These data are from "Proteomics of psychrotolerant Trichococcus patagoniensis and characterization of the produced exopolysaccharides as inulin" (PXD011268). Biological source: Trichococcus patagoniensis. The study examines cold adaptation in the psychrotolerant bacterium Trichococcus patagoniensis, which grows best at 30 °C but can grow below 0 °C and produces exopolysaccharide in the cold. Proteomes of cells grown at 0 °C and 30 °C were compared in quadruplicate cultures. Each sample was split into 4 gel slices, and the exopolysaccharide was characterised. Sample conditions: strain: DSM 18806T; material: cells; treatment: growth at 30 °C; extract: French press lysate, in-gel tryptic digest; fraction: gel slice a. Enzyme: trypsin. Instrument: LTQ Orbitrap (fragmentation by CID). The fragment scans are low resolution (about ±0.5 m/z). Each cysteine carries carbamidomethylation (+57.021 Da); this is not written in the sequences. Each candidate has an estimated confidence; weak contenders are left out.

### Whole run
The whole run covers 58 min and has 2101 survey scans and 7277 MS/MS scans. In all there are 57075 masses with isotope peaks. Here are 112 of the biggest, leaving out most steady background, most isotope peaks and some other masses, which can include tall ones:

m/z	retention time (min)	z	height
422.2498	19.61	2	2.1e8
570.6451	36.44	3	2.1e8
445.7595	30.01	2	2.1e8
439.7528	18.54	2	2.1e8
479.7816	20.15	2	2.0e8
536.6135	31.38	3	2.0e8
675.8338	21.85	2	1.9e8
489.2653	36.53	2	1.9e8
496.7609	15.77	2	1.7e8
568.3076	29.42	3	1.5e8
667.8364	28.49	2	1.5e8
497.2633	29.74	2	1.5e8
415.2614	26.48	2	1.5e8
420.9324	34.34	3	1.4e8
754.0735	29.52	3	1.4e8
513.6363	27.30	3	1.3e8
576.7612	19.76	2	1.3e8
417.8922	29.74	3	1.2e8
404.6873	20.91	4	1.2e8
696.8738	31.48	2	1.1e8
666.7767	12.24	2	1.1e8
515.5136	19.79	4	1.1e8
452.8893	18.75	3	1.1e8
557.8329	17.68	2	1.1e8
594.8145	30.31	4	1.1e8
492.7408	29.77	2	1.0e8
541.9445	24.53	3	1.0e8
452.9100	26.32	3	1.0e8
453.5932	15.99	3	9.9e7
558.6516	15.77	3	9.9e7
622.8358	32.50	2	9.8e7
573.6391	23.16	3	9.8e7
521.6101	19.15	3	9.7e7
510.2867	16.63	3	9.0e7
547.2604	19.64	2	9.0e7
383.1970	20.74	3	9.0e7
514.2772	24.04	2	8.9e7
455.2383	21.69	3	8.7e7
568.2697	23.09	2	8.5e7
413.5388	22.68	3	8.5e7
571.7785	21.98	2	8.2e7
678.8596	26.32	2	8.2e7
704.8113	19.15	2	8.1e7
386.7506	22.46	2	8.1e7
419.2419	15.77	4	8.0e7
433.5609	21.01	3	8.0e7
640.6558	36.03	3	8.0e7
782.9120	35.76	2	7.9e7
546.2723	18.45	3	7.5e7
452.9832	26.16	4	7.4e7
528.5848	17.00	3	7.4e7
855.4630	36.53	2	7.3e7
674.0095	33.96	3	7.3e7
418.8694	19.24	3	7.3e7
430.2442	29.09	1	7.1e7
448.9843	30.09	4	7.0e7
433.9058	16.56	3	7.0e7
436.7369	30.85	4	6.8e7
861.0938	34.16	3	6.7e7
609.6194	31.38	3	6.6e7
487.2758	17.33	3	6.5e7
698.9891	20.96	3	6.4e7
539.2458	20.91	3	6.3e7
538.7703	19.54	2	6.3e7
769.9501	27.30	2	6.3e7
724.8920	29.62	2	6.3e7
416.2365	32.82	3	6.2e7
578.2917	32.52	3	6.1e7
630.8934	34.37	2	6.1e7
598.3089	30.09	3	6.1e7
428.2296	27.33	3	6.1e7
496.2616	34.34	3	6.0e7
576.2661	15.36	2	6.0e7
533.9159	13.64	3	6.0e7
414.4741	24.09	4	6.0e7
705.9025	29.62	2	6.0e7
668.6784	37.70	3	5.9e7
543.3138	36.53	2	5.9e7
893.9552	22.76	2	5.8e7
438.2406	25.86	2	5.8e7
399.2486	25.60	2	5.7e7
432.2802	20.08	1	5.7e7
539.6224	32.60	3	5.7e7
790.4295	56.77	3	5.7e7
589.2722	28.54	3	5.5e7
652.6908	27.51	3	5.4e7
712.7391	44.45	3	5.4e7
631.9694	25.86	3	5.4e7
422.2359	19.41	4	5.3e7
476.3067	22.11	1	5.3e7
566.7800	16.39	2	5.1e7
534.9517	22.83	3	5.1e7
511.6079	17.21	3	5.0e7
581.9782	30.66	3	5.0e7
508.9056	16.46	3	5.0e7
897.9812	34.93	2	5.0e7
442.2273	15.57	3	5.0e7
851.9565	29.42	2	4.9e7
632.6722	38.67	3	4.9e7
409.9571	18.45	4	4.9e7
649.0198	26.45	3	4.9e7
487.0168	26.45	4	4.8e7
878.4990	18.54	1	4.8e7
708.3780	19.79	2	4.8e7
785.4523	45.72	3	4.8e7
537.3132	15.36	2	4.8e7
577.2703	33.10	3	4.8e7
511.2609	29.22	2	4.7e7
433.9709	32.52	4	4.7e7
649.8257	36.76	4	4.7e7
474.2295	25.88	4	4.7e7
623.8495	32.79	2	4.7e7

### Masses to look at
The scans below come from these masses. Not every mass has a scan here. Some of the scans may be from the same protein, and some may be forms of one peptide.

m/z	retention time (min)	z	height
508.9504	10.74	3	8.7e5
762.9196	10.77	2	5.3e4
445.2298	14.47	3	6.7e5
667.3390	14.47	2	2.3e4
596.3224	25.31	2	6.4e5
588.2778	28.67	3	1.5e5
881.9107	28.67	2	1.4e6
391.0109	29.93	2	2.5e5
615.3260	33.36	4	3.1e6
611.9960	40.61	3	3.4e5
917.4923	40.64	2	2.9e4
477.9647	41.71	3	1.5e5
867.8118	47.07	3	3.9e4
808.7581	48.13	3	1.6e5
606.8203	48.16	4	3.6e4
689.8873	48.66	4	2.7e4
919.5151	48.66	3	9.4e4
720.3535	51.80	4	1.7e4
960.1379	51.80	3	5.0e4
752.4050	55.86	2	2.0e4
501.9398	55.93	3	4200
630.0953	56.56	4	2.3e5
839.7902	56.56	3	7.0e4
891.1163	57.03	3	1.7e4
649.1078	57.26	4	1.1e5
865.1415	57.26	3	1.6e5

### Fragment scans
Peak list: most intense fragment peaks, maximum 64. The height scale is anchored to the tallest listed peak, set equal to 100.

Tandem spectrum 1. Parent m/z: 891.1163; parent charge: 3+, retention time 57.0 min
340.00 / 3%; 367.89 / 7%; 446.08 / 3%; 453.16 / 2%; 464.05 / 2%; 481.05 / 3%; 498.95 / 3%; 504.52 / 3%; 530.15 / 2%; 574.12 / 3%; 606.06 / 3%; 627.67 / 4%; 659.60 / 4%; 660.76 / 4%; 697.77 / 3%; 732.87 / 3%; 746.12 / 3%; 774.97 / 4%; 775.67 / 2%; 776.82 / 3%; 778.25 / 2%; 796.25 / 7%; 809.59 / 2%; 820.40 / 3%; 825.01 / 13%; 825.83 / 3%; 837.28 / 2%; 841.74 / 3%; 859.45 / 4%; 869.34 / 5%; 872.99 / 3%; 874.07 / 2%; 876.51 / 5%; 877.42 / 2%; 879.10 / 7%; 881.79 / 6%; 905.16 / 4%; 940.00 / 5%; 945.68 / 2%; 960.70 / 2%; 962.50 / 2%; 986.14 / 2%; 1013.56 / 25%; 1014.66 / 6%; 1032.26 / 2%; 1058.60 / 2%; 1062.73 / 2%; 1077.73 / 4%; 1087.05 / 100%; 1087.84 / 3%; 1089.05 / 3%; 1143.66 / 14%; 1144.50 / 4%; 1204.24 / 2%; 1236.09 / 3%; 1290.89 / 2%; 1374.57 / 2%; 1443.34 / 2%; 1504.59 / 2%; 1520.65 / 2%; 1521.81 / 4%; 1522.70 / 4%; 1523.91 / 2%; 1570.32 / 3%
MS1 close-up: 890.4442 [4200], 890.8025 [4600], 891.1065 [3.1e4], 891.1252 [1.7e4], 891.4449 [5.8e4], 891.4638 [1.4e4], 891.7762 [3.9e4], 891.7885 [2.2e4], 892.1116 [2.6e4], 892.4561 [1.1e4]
Matched peaks: 825.01 = y14++ | 859.45 = y7+ | 940.00 = y16++ | 1013.56 = y17++ | 1087.05 = y18++ | 1143.66 = y19++ | 1236.09 = y21++
Sequences that fit:
1. EANAIFFVMGQFLTNEQAREDIK: near certain
Source protein: Peptidoglycan/xylan/chitin deacetylase (PgdA/CDA1 family) (C8U37_10888, A0A2T5IL22)

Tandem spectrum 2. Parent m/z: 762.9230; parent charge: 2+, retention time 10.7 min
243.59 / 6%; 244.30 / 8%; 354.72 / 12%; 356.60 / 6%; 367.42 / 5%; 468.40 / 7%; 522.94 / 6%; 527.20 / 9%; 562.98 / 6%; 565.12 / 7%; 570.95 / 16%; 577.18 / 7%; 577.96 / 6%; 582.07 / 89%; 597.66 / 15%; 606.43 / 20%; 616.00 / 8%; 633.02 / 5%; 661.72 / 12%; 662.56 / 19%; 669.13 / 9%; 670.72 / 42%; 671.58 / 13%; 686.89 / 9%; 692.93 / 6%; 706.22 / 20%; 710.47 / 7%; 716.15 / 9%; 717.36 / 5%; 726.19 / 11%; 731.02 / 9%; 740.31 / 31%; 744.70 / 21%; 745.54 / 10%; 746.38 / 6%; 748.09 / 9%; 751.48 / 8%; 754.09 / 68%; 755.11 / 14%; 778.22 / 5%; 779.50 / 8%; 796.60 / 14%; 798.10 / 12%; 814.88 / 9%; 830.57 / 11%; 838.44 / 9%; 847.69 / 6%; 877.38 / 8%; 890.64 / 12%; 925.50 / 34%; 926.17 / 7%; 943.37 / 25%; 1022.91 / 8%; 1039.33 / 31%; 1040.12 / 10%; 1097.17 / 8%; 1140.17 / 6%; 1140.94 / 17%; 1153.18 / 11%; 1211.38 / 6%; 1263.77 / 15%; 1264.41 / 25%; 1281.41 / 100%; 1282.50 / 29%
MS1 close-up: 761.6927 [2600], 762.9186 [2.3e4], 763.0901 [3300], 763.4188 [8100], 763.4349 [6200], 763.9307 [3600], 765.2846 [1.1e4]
Matched peaks: 565.12 = y5-NH3+ | 570.95 = y10++ | 577.18 = b11++ | 582.07 = y5+ | 606.43 = y11++ | 669.13 = b7-H2O+ | 670.72 = y12++ | 706.22 = y13++ | 710.47 = y6+ | 754.09 = p-H2O++ | 798.10 = b8-NH3+ | 838.44 = y7+ | 925.50 = y8+ | 926.17 = b9-NH3+ | 943.37 = b9+ | 1039.33 = y9+ | 1211.38 = y11+ | 1264.41 = b12-NH3+ | 1281.41 = b12+ | 1282.50 = b12+ isotope
Sequences that fit:
1. IAEATNSQKPIQPK: near certain
Source protein: AIPR protein (C8U37_103125, A0A2T5IPM6)

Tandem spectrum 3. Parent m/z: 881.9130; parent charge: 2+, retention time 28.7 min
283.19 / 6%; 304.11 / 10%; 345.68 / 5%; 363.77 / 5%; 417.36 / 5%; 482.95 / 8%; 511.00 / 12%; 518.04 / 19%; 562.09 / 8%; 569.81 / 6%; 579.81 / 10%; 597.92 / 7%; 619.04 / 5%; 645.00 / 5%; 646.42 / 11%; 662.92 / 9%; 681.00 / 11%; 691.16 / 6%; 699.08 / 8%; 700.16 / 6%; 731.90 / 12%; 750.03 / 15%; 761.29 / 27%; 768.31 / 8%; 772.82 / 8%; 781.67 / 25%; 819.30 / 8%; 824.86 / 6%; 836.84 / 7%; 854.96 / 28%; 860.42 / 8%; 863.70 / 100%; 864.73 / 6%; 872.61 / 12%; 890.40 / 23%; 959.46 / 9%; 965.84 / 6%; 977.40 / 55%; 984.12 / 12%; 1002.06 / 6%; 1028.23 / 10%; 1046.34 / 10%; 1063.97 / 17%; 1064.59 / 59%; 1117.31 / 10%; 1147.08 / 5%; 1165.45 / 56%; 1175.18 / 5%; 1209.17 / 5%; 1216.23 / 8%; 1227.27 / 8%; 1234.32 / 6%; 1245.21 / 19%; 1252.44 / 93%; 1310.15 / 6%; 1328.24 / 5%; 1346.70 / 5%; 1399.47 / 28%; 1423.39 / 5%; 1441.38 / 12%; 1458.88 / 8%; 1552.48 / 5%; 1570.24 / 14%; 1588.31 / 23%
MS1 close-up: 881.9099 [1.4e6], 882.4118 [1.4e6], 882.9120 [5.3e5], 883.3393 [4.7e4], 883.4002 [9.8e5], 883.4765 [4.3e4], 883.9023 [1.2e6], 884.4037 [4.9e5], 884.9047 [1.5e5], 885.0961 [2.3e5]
Matched peaks: 304.11 = y2+ | 417.36 = y3+ | 511.00 = b4+ | 518.04 = y4+ | 646.42 = y5+ | 691.16 = y12-H2O++ | 699.08 = b6+ | 761.29 = y6+ | 768.31 = b7-H2O+ | 772.82 = y13-H2O++ | 781.67 = y13++ | 872.61 = p-H2O++ | 890.40 = y7+ | 959.46 = y8-H2O+ | 977.40 = y8+ | 1046.34 = y9-H2O+ | 1064.59 = y9+ | 1117.31 = b10+ | 1165.45 = y10+ | 1227.27 = b11-H2O+ | 1234.32 = y11-H2O+ | 1245.21 = b11+ | 1252.44 = y11+ | 1346.70 = b12+ | 1399.47 = y12+ | 1441.38 = b13-H2O+
Sequences that fit:
1. LSYFSTSSEDQTLER: near certain
Source protein: Penicillin-binding protein 1A (C8U37_10786, A0A2T5ILL5)

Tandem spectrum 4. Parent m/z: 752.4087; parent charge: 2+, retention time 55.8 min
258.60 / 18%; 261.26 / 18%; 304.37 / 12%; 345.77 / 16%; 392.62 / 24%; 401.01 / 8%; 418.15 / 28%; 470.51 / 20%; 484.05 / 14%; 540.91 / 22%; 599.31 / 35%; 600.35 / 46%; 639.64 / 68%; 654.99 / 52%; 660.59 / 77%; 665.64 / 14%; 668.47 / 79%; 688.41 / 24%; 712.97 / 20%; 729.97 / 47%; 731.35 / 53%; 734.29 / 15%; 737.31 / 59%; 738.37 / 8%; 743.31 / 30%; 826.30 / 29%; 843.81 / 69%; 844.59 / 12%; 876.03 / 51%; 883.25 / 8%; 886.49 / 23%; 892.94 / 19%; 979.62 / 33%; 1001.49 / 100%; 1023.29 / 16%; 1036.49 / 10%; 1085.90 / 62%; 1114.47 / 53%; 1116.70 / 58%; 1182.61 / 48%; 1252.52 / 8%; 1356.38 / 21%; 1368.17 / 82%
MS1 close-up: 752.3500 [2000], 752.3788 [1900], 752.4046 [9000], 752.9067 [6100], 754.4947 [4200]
Matched peaks: 401.01 = y3-NH3+ | 418.15 = y3+ | 600.35 = b5-H2O+ | 731.35 = b6+ | 743.31 = p-H2O++ | 886.49 = y7+ | 1001.49 = y8+ | 1114.47 = y9+ | 1182.61 = b10-H2O+
Sequences that fit:
1. EFLLDLIELNER: near certain
Source protein: AIPR protein (C8U37_103125, A0A2T5IPM6)

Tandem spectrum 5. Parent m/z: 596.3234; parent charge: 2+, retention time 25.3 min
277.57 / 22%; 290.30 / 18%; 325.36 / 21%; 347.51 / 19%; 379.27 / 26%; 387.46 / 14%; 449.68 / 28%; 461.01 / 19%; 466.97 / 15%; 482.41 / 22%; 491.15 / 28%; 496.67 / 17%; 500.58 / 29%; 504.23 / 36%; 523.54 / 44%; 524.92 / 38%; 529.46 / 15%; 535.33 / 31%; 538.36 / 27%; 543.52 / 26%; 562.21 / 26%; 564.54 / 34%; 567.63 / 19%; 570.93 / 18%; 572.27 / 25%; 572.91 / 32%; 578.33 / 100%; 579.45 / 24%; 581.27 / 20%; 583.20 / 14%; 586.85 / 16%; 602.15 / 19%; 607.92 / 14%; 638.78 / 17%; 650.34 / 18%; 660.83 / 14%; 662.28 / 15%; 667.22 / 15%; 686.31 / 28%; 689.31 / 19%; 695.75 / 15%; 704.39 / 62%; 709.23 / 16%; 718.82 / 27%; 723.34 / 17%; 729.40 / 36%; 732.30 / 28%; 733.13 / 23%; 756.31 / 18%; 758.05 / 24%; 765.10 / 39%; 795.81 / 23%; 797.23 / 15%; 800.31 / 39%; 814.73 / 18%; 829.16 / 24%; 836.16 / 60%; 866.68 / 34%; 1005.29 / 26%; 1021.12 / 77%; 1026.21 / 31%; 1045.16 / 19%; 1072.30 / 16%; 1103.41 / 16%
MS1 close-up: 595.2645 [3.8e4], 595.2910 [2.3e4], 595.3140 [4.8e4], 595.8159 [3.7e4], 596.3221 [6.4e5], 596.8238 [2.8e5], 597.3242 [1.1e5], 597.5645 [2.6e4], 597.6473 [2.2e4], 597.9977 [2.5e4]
Matched peaks: 602.15 = y6+ | 732.30 = b8+ or y7-NH3+ | 836.16 = y8+ | 1021.12 = y10+ | 1045.16 = b11+
Sequences that fit:
1. VAGQSFAALEAK: near certain
Source protein: Maltose phosphorylase (C8U37_10483, A0A2T5INN0)

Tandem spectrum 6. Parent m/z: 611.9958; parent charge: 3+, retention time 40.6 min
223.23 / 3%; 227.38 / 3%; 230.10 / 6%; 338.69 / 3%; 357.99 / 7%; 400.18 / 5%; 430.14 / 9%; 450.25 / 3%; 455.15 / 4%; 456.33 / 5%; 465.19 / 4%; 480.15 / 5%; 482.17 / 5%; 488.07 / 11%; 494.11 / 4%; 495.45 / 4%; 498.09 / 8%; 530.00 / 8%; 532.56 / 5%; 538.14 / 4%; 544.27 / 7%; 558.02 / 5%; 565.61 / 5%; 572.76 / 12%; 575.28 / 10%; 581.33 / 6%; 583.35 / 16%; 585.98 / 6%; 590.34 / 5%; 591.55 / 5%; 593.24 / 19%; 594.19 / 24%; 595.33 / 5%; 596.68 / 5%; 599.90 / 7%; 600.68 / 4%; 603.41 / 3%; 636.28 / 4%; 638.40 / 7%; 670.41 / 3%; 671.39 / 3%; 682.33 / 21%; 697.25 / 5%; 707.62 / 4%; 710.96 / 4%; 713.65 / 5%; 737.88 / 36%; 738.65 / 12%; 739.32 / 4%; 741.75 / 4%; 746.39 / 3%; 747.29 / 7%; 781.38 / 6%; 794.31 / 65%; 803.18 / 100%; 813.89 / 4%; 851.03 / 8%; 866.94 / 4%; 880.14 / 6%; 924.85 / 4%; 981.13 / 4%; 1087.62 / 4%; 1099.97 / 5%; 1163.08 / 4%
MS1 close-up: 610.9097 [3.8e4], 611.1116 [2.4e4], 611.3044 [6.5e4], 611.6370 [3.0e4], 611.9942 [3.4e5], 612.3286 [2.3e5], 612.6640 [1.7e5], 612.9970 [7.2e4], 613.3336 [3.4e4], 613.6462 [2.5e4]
Matched peaks: 357.99 = b3+ | 430.14 = y7++ or y4-H2O+ | 488.07 = y8++ or b8++ | 544.27 = y9++ | 682.33 = y11++ | 747.29 = b6+ | 794.31 = b13++ | 803.18 = y13++ | 866.94 = y14++ | 1087.62 = y9+
Sequences that fit:
1. TQQIFEIDPWKVTTK: near certain
Source protein: Maltose phosphorylase (C8U37_10483, A0A2T5INN0)

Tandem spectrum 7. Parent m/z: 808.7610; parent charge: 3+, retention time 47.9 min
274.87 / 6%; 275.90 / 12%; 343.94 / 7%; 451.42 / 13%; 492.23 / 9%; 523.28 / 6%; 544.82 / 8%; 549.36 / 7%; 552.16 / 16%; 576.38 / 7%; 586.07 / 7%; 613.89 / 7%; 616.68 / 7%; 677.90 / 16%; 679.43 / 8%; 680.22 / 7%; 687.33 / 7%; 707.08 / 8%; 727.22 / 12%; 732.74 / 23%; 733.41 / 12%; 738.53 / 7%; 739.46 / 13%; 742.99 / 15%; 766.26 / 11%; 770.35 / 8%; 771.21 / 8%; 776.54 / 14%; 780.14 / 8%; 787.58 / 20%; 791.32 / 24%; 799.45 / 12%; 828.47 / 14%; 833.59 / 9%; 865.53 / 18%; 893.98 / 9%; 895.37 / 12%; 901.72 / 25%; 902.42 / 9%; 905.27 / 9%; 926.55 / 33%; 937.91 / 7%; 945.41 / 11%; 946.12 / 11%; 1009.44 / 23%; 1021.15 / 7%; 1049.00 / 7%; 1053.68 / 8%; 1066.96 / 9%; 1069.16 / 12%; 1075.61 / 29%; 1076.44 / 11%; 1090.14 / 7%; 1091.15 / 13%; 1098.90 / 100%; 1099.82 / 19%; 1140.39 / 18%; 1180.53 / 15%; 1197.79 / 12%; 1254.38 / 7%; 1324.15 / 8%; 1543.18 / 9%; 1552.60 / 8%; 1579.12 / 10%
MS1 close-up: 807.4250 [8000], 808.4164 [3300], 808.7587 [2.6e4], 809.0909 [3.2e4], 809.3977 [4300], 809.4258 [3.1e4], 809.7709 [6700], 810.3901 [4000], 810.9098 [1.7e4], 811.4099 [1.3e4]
Matched peaks: 274.87 = y2+ | 492.23 = b5-NH3+ | 738.53 = b7+ | 770.35 = y14++ | 828.47 = b16++ | 901.72 = b17++ | 945.41 = b18++ | 1069.16 = y9+ | 1075.61 = b20++ | 1090.14 = y20-H2O++ | 1098.90 = y20++ | 1140.39 = y10+
Sequences that fit:
1. NIPALKTFQDVGADNAFSFLQK: near certain
Source protein: Penicillin-binding protein 1A (C8U37_10786, A0A2T5ILL5)

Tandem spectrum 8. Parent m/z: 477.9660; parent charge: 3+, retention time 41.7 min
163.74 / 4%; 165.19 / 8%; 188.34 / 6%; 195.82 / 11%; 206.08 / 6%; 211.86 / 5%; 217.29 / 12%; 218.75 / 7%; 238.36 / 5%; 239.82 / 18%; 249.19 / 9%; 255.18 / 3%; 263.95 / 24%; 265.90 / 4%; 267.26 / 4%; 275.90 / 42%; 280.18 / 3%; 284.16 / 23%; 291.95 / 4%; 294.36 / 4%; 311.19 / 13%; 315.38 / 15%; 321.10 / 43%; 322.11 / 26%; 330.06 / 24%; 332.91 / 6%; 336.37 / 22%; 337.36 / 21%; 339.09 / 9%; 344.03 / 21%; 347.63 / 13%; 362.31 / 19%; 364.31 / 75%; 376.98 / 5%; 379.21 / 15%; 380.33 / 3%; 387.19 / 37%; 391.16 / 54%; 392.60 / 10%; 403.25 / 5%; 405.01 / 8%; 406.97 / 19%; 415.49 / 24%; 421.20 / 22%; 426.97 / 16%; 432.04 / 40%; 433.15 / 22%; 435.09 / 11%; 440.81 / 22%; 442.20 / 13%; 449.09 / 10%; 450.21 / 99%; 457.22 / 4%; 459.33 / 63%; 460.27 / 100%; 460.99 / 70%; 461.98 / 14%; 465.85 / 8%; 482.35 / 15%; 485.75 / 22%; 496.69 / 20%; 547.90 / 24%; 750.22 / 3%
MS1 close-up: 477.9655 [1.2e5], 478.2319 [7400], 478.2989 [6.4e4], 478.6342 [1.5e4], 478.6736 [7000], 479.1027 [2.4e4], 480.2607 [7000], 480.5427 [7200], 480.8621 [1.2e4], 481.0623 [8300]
Matched peaks: none
Sequences that fit: unknown

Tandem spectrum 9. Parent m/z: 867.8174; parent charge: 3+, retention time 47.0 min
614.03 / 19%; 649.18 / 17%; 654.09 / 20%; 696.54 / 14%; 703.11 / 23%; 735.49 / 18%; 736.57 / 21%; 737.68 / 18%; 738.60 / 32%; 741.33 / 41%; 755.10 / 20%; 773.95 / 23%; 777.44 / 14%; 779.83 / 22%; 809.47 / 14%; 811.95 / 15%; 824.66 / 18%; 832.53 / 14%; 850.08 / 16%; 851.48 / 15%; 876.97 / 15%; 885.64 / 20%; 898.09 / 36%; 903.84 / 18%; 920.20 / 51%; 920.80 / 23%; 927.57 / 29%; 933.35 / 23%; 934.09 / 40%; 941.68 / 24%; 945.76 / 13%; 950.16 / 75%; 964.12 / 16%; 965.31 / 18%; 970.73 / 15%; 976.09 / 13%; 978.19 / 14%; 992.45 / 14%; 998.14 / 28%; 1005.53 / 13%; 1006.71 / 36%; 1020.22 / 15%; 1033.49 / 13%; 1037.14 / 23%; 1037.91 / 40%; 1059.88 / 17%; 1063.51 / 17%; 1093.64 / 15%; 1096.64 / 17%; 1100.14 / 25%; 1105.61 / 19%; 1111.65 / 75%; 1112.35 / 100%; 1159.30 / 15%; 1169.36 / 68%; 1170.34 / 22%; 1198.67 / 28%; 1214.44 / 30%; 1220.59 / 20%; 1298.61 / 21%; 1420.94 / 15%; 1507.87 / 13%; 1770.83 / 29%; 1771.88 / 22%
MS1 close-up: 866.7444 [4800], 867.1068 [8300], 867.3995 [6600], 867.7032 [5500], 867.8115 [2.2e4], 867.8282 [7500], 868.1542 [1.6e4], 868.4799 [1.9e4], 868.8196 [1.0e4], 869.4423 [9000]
Matched peaks: 649.18 = b12++ | 703.11 = b6+ or y13++ | 741.33 = b14++ | 779.83 = y22+++ | 832.53 = b16-H2O++ | 898.09 = b17++ | 920.20 = y8+ | 933.35 = b18++ | 950.16 = y18++ | 1006.71 = y19++ | 1033.49 = y9+ | 1063.51 = y20++ | 1111.65 = y21++ | 1169.36 = y22++ | 1770.83 = y17+ | 1771.88 = y17+ isotope
Sequences that fit:
1. YTDPILKPGPNTPSSLIATELFVK: near certain
Source protein: Penicillin-binding protein 1A (C8U37_10786, A0A2T5ILL5)

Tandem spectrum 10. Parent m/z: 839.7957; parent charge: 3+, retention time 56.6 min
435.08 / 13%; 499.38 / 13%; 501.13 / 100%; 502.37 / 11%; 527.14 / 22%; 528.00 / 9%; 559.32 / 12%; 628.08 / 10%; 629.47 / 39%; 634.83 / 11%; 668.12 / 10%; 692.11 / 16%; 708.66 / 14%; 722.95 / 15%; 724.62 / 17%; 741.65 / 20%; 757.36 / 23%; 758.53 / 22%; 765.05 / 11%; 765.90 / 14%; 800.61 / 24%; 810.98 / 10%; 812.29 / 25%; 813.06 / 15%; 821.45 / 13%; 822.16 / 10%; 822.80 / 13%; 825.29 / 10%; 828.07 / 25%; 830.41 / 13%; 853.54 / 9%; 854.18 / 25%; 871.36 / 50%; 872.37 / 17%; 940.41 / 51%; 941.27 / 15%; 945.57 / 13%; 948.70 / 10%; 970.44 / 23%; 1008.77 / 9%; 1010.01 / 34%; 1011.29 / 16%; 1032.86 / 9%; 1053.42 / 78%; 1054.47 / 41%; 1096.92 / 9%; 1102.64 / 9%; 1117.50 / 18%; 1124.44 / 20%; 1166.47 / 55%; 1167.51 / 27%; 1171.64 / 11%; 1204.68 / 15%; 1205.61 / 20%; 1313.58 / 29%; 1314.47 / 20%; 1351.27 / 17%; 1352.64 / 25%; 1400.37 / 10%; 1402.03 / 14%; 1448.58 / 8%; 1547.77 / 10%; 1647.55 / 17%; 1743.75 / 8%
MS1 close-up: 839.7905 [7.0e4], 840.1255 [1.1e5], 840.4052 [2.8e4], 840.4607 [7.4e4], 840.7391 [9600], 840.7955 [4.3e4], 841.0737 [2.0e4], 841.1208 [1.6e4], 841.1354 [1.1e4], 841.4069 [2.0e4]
Matched peaks: 501.13 = y5+ | 527.14 = b9++ | 559.32 = y10++ | 628.08 = b5+ | 629.47 = y6+ | 757.36 = y7+ | 812.29 = b7+ | 853.54 = y15++ | 871.36 = y8+ | 872.37 = y8+ isotope | 940.41 = b8+ | 941.27 = b8+ isotope | 945.57 = y17++ | 970.44 = y9+ | 1010.01 = y18++ | 1053.42 = b9+ | 1054.47 = b9+ isotope | 1117.50 = y10+ | 1124.44 = y20++ | 1166.47 = b10+ | 1167.51 = b10+ isotope | 1204.68 = y11+ | 1313.58 = b11+ | 1314.47 = b11+ isotope | 1547.77 = b13+
Sequences that fit:
1. IRNDELAQIIFSFVNQKPGTAR: near certain
Source protein: AIPR protein (C8U37_103125, A0A2T5IPM6)

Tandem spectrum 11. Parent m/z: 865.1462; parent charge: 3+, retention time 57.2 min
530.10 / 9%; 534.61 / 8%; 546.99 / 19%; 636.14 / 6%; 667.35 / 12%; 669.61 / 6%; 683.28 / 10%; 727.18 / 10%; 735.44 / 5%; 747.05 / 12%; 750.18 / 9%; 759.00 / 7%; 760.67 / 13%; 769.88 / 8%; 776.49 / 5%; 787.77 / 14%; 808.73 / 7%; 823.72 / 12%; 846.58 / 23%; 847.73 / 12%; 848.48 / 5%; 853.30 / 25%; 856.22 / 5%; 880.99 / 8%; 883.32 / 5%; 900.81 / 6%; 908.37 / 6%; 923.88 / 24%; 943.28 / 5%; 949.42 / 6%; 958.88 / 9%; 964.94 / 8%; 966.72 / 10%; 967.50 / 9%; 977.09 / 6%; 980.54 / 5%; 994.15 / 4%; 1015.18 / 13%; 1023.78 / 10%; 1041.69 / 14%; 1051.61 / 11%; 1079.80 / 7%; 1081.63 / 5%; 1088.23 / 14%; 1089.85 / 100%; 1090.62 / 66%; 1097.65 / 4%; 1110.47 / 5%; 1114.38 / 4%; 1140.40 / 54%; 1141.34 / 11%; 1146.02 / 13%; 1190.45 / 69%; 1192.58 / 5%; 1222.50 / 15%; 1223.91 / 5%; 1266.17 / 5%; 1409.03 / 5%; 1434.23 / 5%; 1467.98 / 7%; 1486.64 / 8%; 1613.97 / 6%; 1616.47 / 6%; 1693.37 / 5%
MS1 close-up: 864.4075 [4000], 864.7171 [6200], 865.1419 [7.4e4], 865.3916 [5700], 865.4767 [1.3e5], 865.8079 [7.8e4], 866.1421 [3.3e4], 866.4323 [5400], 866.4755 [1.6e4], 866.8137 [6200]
Matched peaks: 530.10 = y4-NH3+ | 546.99 = y4+ | 727.18 = y19+++ | 760.67 = y20+++ | 846.58 = y7+ | 847.73 = y7+ isotope | 856.22 = y15++ | 883.32 = b8+ | 923.88 = b17++ | 958.88 = b18-H2O++ or b18-NH3++ | 977.09 = y17++ | 980.54 = b9+ | 1015.18 = b19-H2O++ | 1041.69 = y18++ | 1089.85 = y19++ | 1140.40 = y20++ | 1146.02 = b21++ | 1190.45 = y21++ | 1613.97 = y14+
Sequences that fit:
1. TLVTPEEIPQVLKDAIVSIEDQR: near certain
Source protein: Penicillin-binding protein 1A (C8U37_10786, A0A2T5ILL5)

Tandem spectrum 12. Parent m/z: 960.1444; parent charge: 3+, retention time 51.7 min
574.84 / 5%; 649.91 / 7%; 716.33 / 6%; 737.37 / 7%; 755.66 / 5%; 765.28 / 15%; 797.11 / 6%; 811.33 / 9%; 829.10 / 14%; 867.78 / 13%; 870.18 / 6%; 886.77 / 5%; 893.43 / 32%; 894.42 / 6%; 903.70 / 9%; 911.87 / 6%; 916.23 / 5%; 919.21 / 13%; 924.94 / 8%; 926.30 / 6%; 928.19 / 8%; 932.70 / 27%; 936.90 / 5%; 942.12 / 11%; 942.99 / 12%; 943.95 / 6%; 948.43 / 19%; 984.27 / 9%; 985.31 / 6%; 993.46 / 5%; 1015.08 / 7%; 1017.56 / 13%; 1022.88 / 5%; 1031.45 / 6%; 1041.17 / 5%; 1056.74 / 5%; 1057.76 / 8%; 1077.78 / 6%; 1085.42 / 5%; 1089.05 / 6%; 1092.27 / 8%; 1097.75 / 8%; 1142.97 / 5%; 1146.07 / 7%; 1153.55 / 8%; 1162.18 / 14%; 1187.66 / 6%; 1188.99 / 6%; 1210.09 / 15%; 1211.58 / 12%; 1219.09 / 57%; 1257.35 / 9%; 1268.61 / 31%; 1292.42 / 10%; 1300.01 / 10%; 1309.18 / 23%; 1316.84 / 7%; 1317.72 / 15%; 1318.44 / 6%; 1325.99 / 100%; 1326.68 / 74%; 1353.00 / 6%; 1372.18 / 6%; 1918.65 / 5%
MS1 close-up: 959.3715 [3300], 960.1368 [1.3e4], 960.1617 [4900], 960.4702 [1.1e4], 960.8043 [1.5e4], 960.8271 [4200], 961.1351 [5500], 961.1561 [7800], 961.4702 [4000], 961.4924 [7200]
Matched peaks: 765.28 = y6+ | 811.33 = y14++ | 829.10 = b15++ | 867.78 = y15++ | 893.43 = y7+ | 894.42 = y7+ isotope | 926.30 = b8-H2O+ | 928.19 = b17-H2O++ or b17-NH3++ | 932.70 = y16++ | 936.90 = b17++ | 984.27 = b18-H2O++ | 993.46 = b18++ | 1017.56 = y18++ | 1057.76 = b19++ | 1097.75 = y19++ | 1162.18 = y20++ | 1210.09 = y21-H2O++ | 1219.09 = y21++ | 1257.35 = b11+ | 1268.61 = y22++ | 1292.42 = y11+ | 1300.01 = b23-H2O++ | 1309.18 = b23++ | 1325.99 = y23++
Sequences that fit:
1. NIDVNECVAEINKSANTIQDFLQSR: near certain
Source protein: AIPR protein (C8U37_103125, A0A2T5IPM6)

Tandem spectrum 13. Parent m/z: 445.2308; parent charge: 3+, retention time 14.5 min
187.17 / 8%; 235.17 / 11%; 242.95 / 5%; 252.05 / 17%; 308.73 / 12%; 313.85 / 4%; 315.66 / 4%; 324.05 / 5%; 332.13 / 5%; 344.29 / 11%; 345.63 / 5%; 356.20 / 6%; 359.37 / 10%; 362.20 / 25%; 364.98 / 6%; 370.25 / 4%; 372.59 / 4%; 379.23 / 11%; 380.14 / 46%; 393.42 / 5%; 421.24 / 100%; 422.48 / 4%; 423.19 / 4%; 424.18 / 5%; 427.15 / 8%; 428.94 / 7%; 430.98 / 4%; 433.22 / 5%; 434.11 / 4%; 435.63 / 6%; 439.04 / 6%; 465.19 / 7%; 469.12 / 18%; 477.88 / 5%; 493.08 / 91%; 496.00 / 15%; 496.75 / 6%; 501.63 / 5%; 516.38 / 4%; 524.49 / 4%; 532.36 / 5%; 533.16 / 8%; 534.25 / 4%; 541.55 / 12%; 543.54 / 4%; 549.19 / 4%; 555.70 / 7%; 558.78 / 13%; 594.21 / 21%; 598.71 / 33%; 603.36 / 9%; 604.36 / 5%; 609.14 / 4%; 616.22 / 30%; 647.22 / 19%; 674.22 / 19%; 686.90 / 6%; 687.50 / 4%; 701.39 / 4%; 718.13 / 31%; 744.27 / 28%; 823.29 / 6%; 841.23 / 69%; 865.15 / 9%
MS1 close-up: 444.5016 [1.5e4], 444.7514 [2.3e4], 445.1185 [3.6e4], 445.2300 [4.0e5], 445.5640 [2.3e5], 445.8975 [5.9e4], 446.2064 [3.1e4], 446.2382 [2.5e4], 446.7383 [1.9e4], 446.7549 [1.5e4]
Matched peaks: 235.17 = y4++ or b2-NH3+ | 252.05 = b2+ | 308.73 = y5++ | 324.05 = b6++ | 332.13 = y3+ | 344.29 = y6++ | 372.59 = y7++ | 380.14 = b3+ | 421.24 = y8++ | 433.22 = b8++ | 469.12 = y4+ | 477.88 = y9++ | 493.08 = b4+ | 501.63 = b9++ | 541.55 = y10++ | 558.78 = b10++ | 594.21 = b11++ | 598.71 = y11++ | 616.22 = y5+ | 647.22 = b6+ | 718.13 = b7+ | 744.27 = y7+ | 841.23 = y8+ | 865.15 = b8+
Sequences that fit:
1. HNQLPGAFHNAK: near certain
Source protein: Maltose phosphorylase (C8U37_10483, A0A2T5INN0)

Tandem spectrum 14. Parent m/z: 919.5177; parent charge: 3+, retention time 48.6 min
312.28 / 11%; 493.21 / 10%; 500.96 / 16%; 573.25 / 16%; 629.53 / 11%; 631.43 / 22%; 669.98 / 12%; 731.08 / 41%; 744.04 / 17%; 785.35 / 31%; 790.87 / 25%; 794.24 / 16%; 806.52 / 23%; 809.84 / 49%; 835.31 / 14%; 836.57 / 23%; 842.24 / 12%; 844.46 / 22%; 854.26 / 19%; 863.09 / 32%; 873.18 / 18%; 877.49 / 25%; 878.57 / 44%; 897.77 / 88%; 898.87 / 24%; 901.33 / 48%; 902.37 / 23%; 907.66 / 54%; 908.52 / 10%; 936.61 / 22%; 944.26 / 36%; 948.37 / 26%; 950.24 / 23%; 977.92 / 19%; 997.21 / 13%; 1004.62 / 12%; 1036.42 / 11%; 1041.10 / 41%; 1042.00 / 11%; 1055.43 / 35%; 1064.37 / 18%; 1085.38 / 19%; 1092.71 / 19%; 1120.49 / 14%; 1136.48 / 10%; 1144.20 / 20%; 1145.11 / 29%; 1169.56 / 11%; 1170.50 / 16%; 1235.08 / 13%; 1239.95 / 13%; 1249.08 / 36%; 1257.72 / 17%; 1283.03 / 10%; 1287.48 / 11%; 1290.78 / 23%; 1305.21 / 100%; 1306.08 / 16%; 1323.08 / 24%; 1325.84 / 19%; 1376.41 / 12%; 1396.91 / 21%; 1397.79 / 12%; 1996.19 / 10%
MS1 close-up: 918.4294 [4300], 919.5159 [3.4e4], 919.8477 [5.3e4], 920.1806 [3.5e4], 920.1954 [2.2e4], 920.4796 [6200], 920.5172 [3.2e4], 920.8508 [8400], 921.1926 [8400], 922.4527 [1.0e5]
Matched peaks: 573.25 = y11++ | 629.53 = y5+ | 794.24 = y16++ | 806.52 = b16++ | 835.31 = b17++ | 944.26 = y8+ | 1036.42 = y20++ | 1055.43 = b22-H2O++ | 1145.11 = y22++ | 1169.56 = b11+ | 1249.08 = b25++ | 1396.91 = b14+ | 1397.79 = b14+ isotope
Sequences that fit:
1. IIGALFANLQQGGISQGGSTITQQLIK: very likely
Source protein: Penicillin-binding protein 1A (C8U37_10786, A0A2T5ILL5)

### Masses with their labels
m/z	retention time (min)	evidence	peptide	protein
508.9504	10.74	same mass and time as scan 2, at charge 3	IAEATNSQKPIQPK	AIPR protein (A0A2T5IPM6)
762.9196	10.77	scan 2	IAEATNSQKPIQPK	AIPR protein (A0A2T5IPM6)
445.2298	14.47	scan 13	HNQLPGAFHNAK	Maltose phosphorylase (A0A2T5INN0)
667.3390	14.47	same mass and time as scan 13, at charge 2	HNQLPGAFHNAK	Maltose phosphorylase (A0A2T5INN0)
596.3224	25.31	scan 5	VAGQSFAALEAK	Maltose phosphorylase (A0A2T5INN0)
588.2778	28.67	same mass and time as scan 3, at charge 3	LSYFSTSSEDQTLER	Penicillin-binding protein 1A (A0A2T5ILL5)
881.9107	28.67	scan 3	LSYFSTSSEDQTLER	Penicillin-binding protein 1A (A0A2T5ILL5)
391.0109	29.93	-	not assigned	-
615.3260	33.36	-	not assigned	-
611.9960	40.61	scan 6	TQQIFEIDPWKVTTK	Maltose phosphorylase (A0A2T5INN0)
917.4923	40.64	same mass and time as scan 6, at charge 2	TQQIFEIDPWKVTTK	Maltose phosphorylase (A0A2T5INN0)
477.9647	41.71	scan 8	not assigned	-
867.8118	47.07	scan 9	YTDPILKPGPNTPSSLIATELFVK	Penicillin-binding protein 1A (A0A2T5ILL5)
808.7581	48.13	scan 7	NIPALKTFQDVGADNAFSFLQK	Penicillin-binding protein 1A (A0A2T5ILL5)
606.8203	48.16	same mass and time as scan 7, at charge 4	NIPALKTFQDVGADNAFSFLQK	Penicillin-binding protein 1A (A0A2T5ILL5)
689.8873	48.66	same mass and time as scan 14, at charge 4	IIGALFANLQQGGISQGGSTITQQLIK	Penicillin-binding protein 1A (A0A2T5ILL5)
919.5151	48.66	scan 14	IIGALFANLQQGGISQGGSTITQQLIK	Penicillin-binding protein 1A (A0A2T5ILL5)
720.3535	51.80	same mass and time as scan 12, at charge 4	NIDVNECVAEINKSANTIQDFLQSR	AIPR protein (A0A2T5IPM6)
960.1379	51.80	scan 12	NIDVNECVAEINKSANTIQDFLQSR	AIPR protein (A0A2T5IPM6)
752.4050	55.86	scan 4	EFLLDLIELNER	AIPR protein (A0A2T5IPM6)
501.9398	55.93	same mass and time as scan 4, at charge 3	EFLLDLIELNER	AIPR protein (A0A2T5IPM6)
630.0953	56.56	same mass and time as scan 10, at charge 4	IRNDELAQIIFSFVNQKPGTAR	AIPR protein (A0A2T5IPM6)
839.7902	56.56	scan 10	IRNDELAQIIFSFVNQKPGTAR	AIPR protein (A0A2T5IPM6)
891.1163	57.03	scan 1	EANAIFFVMGQFLTNEQAREDIK	Peptidoglycan/xylan/chitin deacetylase (PgdA/CDA1 family) (A0A2T5IL22)
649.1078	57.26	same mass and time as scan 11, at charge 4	TLVTPEEIPQVLKDAIVSIEDQR	Penicillin-binding protein 1A (A0A2T5ILL5)
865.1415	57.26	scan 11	TLVTPEEIPQVLKDAIVSIEDQR	Penicillin-binding protein 1A (A0A2T5ILL5)

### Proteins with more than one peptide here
- Scans 2, 4, 10 and 12: 4 peptides of AIPR protein (C8U37_103125, A0A2T5IPM6). These scans cover residues 83-107, 333-346, 385-406 and 435-446 of its 597 residues.
- Scans 3, 7, 9, 11 and 14: 5 peptides of Penicillin-binding protein 1A (C8U37_10786, A0A2T5ILL5). These scans cover residues 109-131, 143-184, 464-485 and 682-705 of its 854 residues.
- Scans 5, 6 and 13: 3 peptides of Maltose phosphorylase (C8U37_10483, A0A2T5INN0). These scans cover residues 2-16, 280-291 and 380-391 of its 757 residues.